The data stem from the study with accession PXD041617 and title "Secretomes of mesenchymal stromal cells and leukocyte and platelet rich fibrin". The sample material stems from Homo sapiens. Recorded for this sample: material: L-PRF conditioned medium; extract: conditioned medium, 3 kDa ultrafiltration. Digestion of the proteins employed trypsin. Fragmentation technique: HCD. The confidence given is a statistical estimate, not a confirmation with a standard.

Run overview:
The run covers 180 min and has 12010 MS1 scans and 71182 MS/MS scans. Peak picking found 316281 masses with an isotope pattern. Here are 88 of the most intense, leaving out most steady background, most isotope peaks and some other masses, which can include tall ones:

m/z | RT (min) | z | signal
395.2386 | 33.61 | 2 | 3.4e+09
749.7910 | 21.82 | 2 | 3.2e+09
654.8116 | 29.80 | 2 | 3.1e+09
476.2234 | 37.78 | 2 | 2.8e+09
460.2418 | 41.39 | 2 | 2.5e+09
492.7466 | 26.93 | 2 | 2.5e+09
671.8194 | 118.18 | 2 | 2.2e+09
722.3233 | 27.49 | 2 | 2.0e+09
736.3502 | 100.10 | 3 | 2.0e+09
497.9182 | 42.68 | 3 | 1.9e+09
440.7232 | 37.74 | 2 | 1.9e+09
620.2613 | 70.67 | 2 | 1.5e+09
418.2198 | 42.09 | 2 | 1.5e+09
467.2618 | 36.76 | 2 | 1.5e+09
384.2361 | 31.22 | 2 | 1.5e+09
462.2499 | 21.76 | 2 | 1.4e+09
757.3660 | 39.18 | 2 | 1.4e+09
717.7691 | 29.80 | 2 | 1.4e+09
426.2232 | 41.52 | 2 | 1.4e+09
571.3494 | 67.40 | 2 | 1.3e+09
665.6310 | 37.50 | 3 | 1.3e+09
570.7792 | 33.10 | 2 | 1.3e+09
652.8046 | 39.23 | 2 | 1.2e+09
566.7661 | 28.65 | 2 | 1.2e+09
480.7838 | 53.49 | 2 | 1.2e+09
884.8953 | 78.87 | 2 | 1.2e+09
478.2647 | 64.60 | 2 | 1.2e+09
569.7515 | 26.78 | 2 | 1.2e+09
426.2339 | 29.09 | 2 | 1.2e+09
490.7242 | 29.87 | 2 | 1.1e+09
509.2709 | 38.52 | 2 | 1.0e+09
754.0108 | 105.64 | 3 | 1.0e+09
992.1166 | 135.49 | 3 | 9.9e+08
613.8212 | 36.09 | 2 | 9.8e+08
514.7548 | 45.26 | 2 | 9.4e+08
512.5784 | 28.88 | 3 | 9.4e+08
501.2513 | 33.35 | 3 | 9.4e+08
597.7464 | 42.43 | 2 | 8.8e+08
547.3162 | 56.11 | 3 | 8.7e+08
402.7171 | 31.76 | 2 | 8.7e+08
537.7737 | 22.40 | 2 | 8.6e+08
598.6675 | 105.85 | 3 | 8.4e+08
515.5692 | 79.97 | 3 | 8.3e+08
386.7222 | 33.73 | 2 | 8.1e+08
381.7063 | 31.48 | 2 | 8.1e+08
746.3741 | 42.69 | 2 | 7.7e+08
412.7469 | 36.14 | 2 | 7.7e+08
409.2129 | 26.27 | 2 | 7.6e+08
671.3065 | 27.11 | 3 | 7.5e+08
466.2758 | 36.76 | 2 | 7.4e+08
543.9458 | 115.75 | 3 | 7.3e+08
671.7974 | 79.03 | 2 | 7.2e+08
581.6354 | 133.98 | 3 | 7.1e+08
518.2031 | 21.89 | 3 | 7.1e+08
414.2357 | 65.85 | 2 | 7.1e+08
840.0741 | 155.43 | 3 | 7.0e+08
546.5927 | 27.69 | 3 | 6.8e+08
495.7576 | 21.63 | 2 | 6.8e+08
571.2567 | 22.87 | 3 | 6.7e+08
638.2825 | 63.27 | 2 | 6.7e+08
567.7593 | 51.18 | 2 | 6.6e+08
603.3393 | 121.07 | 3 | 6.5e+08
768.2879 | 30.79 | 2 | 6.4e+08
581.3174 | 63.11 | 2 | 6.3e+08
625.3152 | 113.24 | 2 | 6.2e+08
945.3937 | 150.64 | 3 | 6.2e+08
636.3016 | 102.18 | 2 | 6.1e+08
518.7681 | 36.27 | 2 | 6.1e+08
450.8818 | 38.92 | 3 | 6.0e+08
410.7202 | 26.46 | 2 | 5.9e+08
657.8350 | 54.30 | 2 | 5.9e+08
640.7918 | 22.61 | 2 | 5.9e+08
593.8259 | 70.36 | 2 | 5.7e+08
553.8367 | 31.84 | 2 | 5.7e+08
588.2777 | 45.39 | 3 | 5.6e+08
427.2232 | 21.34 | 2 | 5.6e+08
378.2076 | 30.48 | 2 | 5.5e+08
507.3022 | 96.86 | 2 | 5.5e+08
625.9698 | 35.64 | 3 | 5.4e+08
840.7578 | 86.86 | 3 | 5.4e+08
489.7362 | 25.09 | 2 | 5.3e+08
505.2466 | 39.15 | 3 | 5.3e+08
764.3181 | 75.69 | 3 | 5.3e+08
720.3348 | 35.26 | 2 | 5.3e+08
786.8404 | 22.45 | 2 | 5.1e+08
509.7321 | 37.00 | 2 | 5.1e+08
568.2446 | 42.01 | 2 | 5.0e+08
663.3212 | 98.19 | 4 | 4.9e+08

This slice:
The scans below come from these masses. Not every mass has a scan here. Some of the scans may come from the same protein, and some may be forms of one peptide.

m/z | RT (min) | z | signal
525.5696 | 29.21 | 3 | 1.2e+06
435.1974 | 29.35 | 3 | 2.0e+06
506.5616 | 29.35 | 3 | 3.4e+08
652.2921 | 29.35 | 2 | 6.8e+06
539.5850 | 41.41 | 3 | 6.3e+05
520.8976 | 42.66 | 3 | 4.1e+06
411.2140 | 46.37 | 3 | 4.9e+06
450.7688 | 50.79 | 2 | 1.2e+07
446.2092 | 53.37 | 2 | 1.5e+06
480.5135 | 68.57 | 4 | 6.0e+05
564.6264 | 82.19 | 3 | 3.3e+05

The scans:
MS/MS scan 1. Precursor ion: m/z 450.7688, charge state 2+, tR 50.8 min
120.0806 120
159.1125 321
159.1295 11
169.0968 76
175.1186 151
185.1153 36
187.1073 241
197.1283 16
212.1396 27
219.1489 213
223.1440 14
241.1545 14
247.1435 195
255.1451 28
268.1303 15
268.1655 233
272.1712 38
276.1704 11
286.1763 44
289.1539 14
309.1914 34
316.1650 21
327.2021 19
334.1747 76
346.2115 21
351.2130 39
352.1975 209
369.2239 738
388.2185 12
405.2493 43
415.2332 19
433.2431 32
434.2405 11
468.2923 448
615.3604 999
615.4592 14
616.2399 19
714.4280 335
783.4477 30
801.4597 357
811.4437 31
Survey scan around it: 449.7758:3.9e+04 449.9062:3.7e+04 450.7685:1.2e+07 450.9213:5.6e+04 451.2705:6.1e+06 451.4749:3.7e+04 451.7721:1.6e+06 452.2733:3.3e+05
Peak labels:
m/z 120.0806: imm. F
m/z 159.1125: a2
m/z 169.0968: b2-H2O
m/z 175.1186: y1
m/z 187.1073: b2
m/z 197.1283: int VP
m/z 219.1489: int VF-CO
m/z 247.1435: int VF
m/z 255.1451: y2-NH3
m/z 268.1655: b3-H2O
m/z 272.1712: y2
m/z 286.1763: b3
m/z 316.1650: int SVF-H2O
m/z 334.1747: int SVF
m/z 346.2115: int VFV
m/z 351.2130: y3-H2O
m/z 352.1975: y3-NH3
m/z 369.2239: y3
m/z 405.2493: a4
m/z 415.2332: b4-H2O
m/z 433.2431: b4
m/z 468.2923: y4
m/z 615.3604: y5
m/z 714.4280: y6
m/z 783.4477: y7-H2O
m/z 801.4597: y7
Leading candidate: VSVFVPPR - secure, 99%

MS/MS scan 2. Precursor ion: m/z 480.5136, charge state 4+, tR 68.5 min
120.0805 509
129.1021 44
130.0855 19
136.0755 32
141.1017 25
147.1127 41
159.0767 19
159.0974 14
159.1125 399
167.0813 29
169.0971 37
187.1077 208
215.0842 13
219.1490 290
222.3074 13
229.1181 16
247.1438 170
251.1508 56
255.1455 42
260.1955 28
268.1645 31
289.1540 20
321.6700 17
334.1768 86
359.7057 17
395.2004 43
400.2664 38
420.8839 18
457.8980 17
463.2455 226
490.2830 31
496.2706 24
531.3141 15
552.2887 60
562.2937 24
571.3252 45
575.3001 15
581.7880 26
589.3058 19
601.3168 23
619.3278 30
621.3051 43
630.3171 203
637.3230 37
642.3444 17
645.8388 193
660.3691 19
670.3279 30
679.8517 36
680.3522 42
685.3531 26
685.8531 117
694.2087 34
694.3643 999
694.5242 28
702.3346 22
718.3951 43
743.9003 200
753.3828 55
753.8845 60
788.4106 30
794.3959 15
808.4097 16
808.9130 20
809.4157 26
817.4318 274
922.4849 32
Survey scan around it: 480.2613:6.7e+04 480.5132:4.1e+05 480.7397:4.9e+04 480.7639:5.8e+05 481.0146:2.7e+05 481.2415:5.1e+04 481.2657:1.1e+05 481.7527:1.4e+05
Peak labels:
m/z 120.0805: imm. F
m/z 129.1021: y1-H2O
m/z 130.0855: y1-NH3
m/z 147.1127: y1
m/z 159.1125: a2
m/z 169.0971: b2-H2O
m/z 187.1077: b2
m/z 219.1490: int VF-CO
m/z 247.1438: int VF
m/z 268.1645: b3-H2O
m/z 334.1768: int SVF
m/z 359.7057: y6^2+
m/z 400.2664: y3
m/z 463.2455: y12^3+
m/z 496.2706: y13^3+
m/z 571.3252: y5
m/z 601.3168: b11^2+
m/z 637.3230: y11-NH3^2+
m/z 645.8388: y11^2+
m/z 670.3279: int PPRDGF
m/z 685.3531: y12-H2O^2+
m/z 685.8531: y12-NH3^2+
m/z 694.3643: y12^2+
m/z 718.3951: y6
m/z 743.9003: y13^2+
m/z 808.9130: b15^2+
m/z 809.4157: b15^2+ iso1
m/z 817.4318: y14^2+
m/z 922.4849: y8
Leading candidate: VSVFVPPRDGFFGNPRK - secure, 99%

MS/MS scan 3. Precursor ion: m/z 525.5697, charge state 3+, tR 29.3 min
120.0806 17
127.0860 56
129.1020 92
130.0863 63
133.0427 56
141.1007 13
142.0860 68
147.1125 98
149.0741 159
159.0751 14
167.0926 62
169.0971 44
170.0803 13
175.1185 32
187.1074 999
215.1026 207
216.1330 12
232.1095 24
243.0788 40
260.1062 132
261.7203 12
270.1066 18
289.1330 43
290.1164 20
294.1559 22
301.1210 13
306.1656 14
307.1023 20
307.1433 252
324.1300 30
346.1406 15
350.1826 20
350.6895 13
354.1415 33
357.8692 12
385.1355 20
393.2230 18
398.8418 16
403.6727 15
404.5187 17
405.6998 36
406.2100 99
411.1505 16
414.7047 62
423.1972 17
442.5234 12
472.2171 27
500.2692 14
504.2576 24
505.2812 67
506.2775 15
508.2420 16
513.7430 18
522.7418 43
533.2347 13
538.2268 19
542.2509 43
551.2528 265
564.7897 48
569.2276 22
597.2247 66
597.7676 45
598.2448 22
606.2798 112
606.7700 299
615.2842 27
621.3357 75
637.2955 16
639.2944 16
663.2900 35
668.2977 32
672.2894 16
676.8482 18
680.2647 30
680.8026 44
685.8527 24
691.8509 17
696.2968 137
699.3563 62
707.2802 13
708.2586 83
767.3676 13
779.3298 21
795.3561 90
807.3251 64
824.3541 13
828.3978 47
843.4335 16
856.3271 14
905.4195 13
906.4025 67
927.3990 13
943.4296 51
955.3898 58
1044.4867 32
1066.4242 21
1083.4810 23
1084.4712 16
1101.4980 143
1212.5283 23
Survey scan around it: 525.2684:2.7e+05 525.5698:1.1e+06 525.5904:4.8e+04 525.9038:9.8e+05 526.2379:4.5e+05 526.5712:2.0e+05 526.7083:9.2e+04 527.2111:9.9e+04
Peak labels:
m/z 129.1020: y1-H2O
m/z 130.0863: y1-NH3
m/z 133.0427: imm. C(cam)
m/z 147.1125: y1
m/z 159.0751: int GT
m/z 187.1074: a2
m/z 215.1026: b2
m/z 232.1095: int MQ-CO
m/z 260.1062: int MQ
m/z 289.1330: y2-H2O
m/z 290.1164: y2-NH3
m/z 294.1559: int H(cam)V
m/z 307.1433: y2
m/z 324.1300: int EH(cam)
m/z 346.1406: b3
m/z 350.1826: y5^2+
m/z 393.2230: int H(cam)VV
m/z 405.6998: y6-H2O^2+
m/z 406.2100: y3
m/z 414.7047: y6^2+
m/z 423.1972: int EH(cam)V
m/z 472.2171: y7^2+
m/z 505.2812: y4
m/z 513.7430: y8-H2O^2+
m/z 522.7418: y8^2+
m/z 538.2268: int DEH(cam)V
m/z 542.2509: y9-H2O^2+
m/z 551.2528: y9^2+
m/z 606.2798: y10-H2O^2+
m/z 606.7700: y10-NH3^2+
m/z 615.2842: y10^2+
m/z 672.2894: y11-NH3^2+
m/z 680.8026: y11^2+
m/z 699.3563: y5
m/z 828.3978: y6
m/z 943.4296: y7
m/z 1044.4867: y8
m/z 1083.4810: y9-H2O
m/z 1084.4712: y9-NH3
m/z 1101.4980: y9
m/z 1212.5283: y10-NH3
Leading candidate: DVMQGTDEH(cam)VVC(cam)K - probable, 90%

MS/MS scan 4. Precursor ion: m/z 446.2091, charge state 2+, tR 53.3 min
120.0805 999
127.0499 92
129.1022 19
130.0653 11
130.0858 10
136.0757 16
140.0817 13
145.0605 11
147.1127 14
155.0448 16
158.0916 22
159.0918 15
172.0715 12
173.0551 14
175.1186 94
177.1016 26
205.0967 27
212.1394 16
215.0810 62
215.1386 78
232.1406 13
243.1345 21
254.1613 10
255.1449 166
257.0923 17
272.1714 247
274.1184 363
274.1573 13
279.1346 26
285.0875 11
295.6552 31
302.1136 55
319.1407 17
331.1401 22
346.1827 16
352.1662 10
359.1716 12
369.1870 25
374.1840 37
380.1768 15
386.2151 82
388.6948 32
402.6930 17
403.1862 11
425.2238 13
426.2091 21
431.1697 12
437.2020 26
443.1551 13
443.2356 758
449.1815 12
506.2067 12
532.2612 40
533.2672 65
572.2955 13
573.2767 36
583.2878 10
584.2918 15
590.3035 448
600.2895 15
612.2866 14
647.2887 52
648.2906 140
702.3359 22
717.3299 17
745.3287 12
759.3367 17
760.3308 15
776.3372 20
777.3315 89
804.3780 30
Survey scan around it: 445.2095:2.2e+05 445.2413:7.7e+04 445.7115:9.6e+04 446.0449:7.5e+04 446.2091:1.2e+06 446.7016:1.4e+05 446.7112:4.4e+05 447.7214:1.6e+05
Peak labels: -
Leading candidate: unknown

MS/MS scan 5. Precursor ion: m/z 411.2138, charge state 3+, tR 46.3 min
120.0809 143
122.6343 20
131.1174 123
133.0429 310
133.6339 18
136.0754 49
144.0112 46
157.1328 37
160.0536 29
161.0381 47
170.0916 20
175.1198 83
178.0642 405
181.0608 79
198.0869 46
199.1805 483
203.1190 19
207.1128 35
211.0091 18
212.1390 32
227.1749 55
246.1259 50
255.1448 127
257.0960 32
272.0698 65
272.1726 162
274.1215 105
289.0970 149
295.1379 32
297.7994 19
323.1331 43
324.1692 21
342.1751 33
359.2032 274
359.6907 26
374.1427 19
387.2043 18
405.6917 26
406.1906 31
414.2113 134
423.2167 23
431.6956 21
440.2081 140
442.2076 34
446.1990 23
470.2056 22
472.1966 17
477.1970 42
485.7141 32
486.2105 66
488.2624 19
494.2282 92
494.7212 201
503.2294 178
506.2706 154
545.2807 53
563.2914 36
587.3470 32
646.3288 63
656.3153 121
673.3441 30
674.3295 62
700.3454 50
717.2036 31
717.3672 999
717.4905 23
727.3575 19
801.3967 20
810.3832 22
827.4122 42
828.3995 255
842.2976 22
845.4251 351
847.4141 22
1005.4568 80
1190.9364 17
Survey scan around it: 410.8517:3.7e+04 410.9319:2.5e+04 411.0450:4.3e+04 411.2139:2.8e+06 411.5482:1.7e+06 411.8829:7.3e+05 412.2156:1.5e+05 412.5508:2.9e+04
Peak labels:
m/z 120.0809: imm. F
m/z 133.0429: imm. C(cam)
m/z 175.1198: y1
m/z 199.1805: a2
m/z 227.1749: b2
m/z 246.1259: int IC(cam)-CO
m/z 255.1448: y2-NH3
m/z 272.1726: y2
m/z 274.1215: int IC(cam)
m/z 289.0970: int C(cam)Q
m/z 342.1751: y3-NH3
m/z 359.2032: y3
m/z 387.2043: b3
m/z 414.2113: y8-H2O^2+
m/z 423.2167: y8^2+
m/z 488.2624: y4-H2O
m/z 494.2282: y9-H2O^2+
m/z 494.7212: y9-NH3^2+
m/z 503.2294: y9^2+
m/z 506.2706: y4
m/z 545.2807: y5-H2O
m/z 563.2914: y5
m/z 646.3288: y6
m/z 700.3454: y7-NH3
m/z 717.3672: y7
m/z 827.4122: y8-H2O
m/z 828.3995: y8-NH3
m/z 845.4251: y8
m/z 1005.4568: y9
Leading candidate: LIC(cam)QAT(-h2o)GFSPR - probable, 90%

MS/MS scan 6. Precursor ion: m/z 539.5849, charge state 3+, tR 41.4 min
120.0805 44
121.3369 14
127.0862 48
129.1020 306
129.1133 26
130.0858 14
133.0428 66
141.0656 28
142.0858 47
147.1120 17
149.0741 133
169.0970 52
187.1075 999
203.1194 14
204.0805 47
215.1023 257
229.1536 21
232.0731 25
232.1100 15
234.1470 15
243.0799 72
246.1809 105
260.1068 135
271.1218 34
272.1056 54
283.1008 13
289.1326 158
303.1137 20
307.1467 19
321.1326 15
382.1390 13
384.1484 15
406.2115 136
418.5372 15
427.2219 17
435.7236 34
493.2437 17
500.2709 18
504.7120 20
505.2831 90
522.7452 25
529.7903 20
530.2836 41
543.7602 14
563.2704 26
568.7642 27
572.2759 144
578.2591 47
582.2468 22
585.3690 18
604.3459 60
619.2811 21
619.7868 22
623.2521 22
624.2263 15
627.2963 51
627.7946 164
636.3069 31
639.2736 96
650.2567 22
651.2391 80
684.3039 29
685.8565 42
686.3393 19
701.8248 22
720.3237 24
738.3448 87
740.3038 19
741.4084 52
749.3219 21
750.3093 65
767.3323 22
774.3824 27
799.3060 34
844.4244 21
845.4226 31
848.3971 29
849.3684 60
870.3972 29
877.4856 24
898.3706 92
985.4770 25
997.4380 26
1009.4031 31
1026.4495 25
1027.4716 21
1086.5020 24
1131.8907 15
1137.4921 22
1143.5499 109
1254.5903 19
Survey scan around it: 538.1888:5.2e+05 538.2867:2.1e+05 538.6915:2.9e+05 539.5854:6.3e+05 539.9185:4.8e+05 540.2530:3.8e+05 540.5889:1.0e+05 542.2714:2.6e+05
Compared with scan 3, the neutral mass is about 42.05 Da heavier. Recurring here: scan 3's b2. Moved by the same mass, divided by the ion's charge: that scan's y5 to 741.4084 (y6 here), y6^2+ to 435.7236 (y7^2+ here), y7 to 985.4770 (y8 here), y7^2+ to 493.2437 (y8^2+ here), y8^2+ to 543.7602 (y9^2+ here).
Peak labels:
m/z 133.0428: imm. C(cam)
m/z 187.1075: a2
m/z 215.1023: b2
m/z 229.1536: y2-NH3
m/z 232.1100: int MQ-CO
m/z 246.1809: y2
m/z 260.1068: int MQ
m/z 289.1326: int C(cam)K
m/z 406.2115: y3
m/z 427.2219: y7-NH3^2+
m/z 435.7236: y7^2+
m/z 493.2437: y8^2+
m/z 505.2831: y4
m/z 543.7602: y9^2+
m/z 563.2704: y10-H2O^2+
m/z 572.2759: y10^2+
m/z 604.3459: y5
m/z 627.2963: y11-H2O^2+
m/z 627.7946: y11-NH3^2+
m/z 636.3069: y11^2+
m/z 701.8248: y12^2+
m/z 741.4084: y6
m/z 985.4770: y8
m/z 1143.5499: y10
m/z 1254.5903: y11-NH3
Leading candidate: DVMQGTDEHVVC(cam)KV - secure, 99%

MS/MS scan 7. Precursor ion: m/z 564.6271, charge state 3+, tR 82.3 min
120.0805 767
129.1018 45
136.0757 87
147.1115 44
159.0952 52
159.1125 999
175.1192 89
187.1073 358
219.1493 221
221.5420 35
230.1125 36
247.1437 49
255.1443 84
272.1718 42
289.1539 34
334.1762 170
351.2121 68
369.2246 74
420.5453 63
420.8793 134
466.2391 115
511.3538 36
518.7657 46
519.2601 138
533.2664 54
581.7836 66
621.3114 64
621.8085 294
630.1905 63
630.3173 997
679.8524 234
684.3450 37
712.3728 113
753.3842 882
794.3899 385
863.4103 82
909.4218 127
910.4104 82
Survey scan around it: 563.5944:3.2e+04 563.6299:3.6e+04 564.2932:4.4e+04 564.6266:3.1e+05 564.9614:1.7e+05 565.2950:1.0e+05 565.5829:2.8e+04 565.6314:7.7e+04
Peak labels:
m/z 120.0805: imm. F
m/z 159.1125: a2
m/z 175.1192: y1
m/z 187.1073: b2
m/z 219.1493: int VF-CO
m/z 247.1437: int VF
m/z 255.1443: y2-NH3
m/z 272.1718: y2
m/z 334.1762: b3
m/z 351.2121: int PPR
m/z 466.2391: int PPRD
m/z 533.2664: y9^2+
m/z 621.3114: y11-H2O^2+
m/z 621.8085: y11-NH3^2+
m/z 630.3173: y11^2+
m/z 679.8524: y12^2+
m/z 753.3842: y13^2+
m/z 794.3899: y7
m/z 909.4218: y8
Leading candidate: SVFVPPRDGFFGNPR - secure, 99%

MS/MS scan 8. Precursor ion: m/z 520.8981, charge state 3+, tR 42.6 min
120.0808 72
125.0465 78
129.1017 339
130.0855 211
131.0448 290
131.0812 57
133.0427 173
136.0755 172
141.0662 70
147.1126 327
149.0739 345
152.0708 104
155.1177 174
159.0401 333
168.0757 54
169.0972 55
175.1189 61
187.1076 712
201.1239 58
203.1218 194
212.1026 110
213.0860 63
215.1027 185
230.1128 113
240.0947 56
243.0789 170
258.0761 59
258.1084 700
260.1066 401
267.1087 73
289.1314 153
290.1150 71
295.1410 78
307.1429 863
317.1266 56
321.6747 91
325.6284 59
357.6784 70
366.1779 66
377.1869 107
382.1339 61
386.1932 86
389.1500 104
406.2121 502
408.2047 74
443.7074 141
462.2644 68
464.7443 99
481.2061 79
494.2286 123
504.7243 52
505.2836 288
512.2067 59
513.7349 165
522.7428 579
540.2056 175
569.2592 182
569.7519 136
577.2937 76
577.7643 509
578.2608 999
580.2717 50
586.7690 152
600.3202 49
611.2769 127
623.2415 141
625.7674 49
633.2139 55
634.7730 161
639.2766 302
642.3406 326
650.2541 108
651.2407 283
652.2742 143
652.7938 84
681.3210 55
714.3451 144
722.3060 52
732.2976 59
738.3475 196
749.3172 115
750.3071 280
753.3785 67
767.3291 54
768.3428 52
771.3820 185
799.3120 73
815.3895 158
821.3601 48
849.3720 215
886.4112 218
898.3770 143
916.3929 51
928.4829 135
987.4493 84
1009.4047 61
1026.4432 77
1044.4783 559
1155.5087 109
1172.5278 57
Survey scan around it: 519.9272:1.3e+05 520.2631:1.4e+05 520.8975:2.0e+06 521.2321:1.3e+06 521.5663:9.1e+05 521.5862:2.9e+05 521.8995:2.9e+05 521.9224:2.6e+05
Against scan 3, this peptide measures about 14.01 Da lighter. The peaks in common include that scan's y1, y2, y3 and y4.
Peak labels:
m/z 129.1017: y1-H2O
m/z 130.0855: y1-NH3
m/z 131.0448: a1
m/z 133.0427: imm. C(cam)
m/z 147.1126: y1
m/z 159.0401: b1
m/z 230.1128: a2
m/z 240.0947: b2-H2O
m/z 258.1084: b2
m/z 260.1066: int MQ
m/z 267.1087: int EH
m/z 289.1314: y2-H2O
m/z 290.1150: y2-NH3
m/z 307.1429: y2
m/z 317.1266: int MQG
m/z 321.6747: y5^2+
m/z 366.1779: int EHV
m/z 377.1869: y6-H2O^2+
m/z 382.1339: int DEH
m/z 386.1932: y6^2+
m/z 389.1500: b3
m/z 406.2121: y3
m/z 443.7074: y7^2+
m/z 481.2061: int DEHV
m/z 494.2286: y8^2+
m/z 505.2836: y4
m/z 513.7349: y9-H2O^2+
m/z 522.7428: y9^2+
m/z 577.7643: y10-H2O^2+
m/z 578.2608: y10-NH3^2+
m/z 586.7690: y10^2+
m/z 642.3406: y5
m/z 753.3785: y6-H2O
m/z 771.3820: y6
m/z 886.4112: y7
m/z 987.4493: y8
m/z 1044.4783: y9
m/z 1155.5087: y10-NH3
m/z 1172.5278: y10
Leading candidate: (carb)-DVMQGTDEHVVC(cam)K - probable, 90%

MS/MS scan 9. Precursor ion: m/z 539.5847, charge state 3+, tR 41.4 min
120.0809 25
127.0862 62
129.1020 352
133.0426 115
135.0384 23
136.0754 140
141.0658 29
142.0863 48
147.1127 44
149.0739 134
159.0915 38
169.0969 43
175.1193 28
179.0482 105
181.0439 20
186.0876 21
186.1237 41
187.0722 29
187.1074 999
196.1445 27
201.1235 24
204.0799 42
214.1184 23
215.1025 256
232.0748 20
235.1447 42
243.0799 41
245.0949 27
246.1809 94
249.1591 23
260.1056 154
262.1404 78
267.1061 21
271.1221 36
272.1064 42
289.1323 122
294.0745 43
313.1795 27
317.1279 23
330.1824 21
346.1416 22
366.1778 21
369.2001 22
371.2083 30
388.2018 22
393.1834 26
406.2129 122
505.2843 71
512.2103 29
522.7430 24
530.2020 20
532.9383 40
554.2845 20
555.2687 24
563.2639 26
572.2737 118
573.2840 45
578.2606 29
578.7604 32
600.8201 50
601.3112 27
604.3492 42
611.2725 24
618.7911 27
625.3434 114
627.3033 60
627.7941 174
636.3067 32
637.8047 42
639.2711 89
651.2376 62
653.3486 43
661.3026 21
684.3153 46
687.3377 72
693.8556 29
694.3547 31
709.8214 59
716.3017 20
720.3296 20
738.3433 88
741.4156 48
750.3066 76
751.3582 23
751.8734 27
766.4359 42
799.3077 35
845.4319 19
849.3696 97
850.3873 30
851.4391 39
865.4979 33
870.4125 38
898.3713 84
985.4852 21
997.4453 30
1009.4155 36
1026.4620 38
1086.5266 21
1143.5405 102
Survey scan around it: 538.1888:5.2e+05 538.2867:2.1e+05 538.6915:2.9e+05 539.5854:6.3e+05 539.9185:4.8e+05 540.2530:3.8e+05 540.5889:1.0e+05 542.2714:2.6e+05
Same precursor as scan 6 and at about the same time. Recurring here: scan 6's y3, y4, y5, y6, y8, y10, y10^2+ and y11^2+.
Peak labels:
m/z 133.0426: imm. C(cam)
m/z 187.1074: a2
m/z 215.1025: b2
m/z 246.1809: y2
m/z 317.1279: int MQG
m/z 346.1416: b3
m/z 366.1778: int EHV
m/z 371.2083: y6^2+
m/z 388.2018: y3-H2O
m/z 406.2129: y3
m/z 505.2843: y4
m/z 563.2639: y10-H2O^2+
m/z 572.2737: y10^2+
m/z 604.3492: y5
m/z 627.3033: y11-H2O^2+
m/z 627.7941: y11-NH3^2+
m/z 636.3067: y11^2+
m/z 741.4156: y6
m/z 751.3582: y13^2+
m/z 985.4852: y8
m/z 1086.5266: y9
m/z 1143.5405: y10
Leading candidate: DVMQGTDEHVVC(cam)KV - secure, 99%

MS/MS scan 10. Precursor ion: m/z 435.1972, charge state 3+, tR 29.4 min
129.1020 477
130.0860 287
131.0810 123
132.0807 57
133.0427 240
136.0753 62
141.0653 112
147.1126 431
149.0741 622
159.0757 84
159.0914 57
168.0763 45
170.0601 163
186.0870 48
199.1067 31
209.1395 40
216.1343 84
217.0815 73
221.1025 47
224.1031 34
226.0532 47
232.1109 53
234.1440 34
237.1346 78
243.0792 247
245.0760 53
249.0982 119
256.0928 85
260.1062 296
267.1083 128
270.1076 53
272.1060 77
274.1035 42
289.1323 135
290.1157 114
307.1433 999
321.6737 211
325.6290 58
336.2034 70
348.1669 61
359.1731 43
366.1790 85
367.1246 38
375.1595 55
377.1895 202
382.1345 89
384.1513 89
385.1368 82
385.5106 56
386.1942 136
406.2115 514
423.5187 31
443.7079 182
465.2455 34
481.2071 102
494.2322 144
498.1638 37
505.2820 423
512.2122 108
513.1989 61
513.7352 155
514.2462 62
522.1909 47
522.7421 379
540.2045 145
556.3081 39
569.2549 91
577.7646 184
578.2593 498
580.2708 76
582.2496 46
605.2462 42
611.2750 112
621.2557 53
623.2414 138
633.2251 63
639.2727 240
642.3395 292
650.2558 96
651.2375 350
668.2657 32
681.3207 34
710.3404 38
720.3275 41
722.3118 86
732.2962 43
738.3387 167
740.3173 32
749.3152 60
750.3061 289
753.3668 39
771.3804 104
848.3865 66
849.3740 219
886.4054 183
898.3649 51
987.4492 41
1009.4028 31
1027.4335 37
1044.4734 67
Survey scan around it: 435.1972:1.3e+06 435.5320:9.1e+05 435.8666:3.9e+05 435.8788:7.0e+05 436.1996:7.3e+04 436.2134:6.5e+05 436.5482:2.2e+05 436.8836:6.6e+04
Against scan 3, this peptide measures about 271.12 Da lighter. Recurring here: that scan's y1, y2, y3 and y4.
Peak labels:
m/z 129.1020: y1-H2O
m/z 130.0860: y1-NH3
m/z 131.0810: int GT-CO
m/z 133.0427: imm. C(cam)
m/z 141.0653: int GT-H2O
m/z 147.1126: y1
m/z 159.0757: int GT
m/z 186.0870: int QG
m/z 209.1395: int HV-CO
m/z 217.0815: int TD
m/z 232.1109: a2
m/z 237.1346: int HV
m/z 243.0792: b2-NH3
m/z 245.0760: int DE
m/z 249.0982: int EH-H2O
m/z 256.0928: int GTD-H2O
m/z 260.1062: b2
m/z 267.1083: int EH
m/z 274.1035: int GTD
m/z 289.1323: a3
m/z 290.1157: y2-NH3
m/z 307.1433: y2
m/z 321.6737: y5^2+
m/z 336.2034: int HVV
m/z 348.1669: int EHV-H2O
m/z 359.1731: int VVC(cam)
m/z 366.1790: int EHV
m/z 377.1895: y6-H2O^2+
m/z 382.1345: int DEH
m/z 386.1942: y6^2+
m/z 406.2115: y3
m/z 443.7079: y7^2+
m/z 465.2455: int EHVV
m/z 481.2071: int DEHV
m/z 494.2322: y8^2+
m/z 505.2820: y4
m/z 513.7352: y9-H2O^2+
m/z 522.7421: y9^2+
m/z 577.7646: y10-H2O^2+
m/z 578.2593: y10-NH3^2+
m/z 642.3395: y5
m/z 753.3668: y6-H2O
m/z 771.3804: y6
m/z 886.4054: y7
m/z 898.3649: b8
m/z 987.4492: y8
m/z 1044.4734: y9
Leading candidate: MQGTDEHVVC(cam)K - secure, 99%

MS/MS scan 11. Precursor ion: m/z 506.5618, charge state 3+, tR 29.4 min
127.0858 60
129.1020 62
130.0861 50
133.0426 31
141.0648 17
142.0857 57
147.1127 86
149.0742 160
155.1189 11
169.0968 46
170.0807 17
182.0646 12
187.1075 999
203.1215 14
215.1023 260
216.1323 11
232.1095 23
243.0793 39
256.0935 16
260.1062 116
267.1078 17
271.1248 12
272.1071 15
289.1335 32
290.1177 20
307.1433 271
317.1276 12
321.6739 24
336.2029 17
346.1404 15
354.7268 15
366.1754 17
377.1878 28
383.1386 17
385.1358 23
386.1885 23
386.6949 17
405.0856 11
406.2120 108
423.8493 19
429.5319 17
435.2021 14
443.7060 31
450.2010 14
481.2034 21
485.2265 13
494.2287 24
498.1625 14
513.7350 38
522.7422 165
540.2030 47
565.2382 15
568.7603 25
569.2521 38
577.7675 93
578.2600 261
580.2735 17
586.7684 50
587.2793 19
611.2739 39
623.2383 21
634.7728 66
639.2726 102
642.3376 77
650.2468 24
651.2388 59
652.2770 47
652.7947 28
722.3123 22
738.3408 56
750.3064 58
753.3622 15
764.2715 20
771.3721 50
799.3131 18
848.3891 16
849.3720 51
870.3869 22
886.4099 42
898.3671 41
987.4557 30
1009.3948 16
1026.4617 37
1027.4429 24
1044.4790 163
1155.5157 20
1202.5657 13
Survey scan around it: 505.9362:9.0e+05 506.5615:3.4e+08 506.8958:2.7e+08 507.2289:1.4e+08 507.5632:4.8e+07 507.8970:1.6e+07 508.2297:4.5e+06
Against scan 3, this peptide measures about 57.02 Da lighter. Recurring here: that scan's b2, b3, y1, y2 and y3. Shifted by that mass, divided by the ion's charge: scan 3's y5 to 642.3376, y5^2+ to 321.6739, y6 to 771.3721, y6^2+ to 386.1885, y7 to 886.4099.
Peak labels:
m/z 129.1020: y1-H2O
m/z 130.0861: y1-NH3
m/z 133.0426: imm. C(cam)
m/z 147.1127: y1
m/z 187.1075: a2
m/z 215.1023: b2
m/z 232.1095: int MQ-CO
m/z 260.1062: int MQ
m/z 267.1078: int EH
m/z 289.1335: y2-H2O
m/z 290.1177: y2-NH3
m/z 307.1433: y2
m/z 317.1276: int MQG
m/z 321.6739: y5^2+
m/z 336.2029: int HVV
m/z 346.1404: b3
m/z 366.1754: int EHV
m/z 377.1878: y6-H2O^2+
m/z 386.1885: y6^2+
m/z 406.2120: y3
m/z 443.7060: y7^2+
m/z 481.2034: int DEHV
m/z 485.2265: y8-H2O^2+
m/z 494.2287: y8^2+
m/z 513.7350: y9-H2O^2+
m/z 522.7422: y9^2+
m/z 577.7675: y10-H2O^2+
m/z 578.2600: y10-NH3^2+
m/z 586.7684: y10^2+
m/z 642.3376: y5
m/z 753.3622: y6-H2O
m/z 771.3721: y6
m/z 886.4099: y7
m/z 987.4557: y8
m/z 1026.4617: y9-H2O
m/z 1027.4429: y9-NH3
m/z 1044.4790: y9
m/z 1155.5157: y10-NH3
Leading candidate: DVMQGTDEHVVC(cam)K - secure, 99%

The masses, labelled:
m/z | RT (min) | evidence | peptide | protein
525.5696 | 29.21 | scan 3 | DVMQGTDEH(cam)VVC(cam)K | IGHM
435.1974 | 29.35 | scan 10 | MQGTDEHVVC(cam)K | IGHM
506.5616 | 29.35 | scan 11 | DVMQGTDEHVVC(cam)K | IGHM
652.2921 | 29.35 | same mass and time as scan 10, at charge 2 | MQGTDEHVVC(cam)K | IGHM
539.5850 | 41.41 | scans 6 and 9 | DVMQGTDEHVVC(cam)KV | IGHM
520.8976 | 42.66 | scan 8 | (carb)-DVMQGTDEHVVC(cam)K | IGHM
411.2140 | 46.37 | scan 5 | LIC(cam)QAT(-h2o)GFSPR | IGHM (or a close relative)
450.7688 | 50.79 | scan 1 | VSVFVPPR | IGHM (or a close relative)
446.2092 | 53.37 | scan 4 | unlabelled | -
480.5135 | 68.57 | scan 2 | VSVFVPPRDGFFGNPRK | IGHM (or a close relative)
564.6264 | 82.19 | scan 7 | SVFVPPRDGFFGNPR | IGHM (or a close relative)

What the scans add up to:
- Scans 1, 2, 3, 5, 6, 7, 8, 9, 10 and 11: 7 peptides of Immunoglobulin heavy constant mu (IGHM, P01871). These scans cover residues 77-90, 113-129 and 132-142 of its 474 residues. 4 of the peptides could also come from a close relative.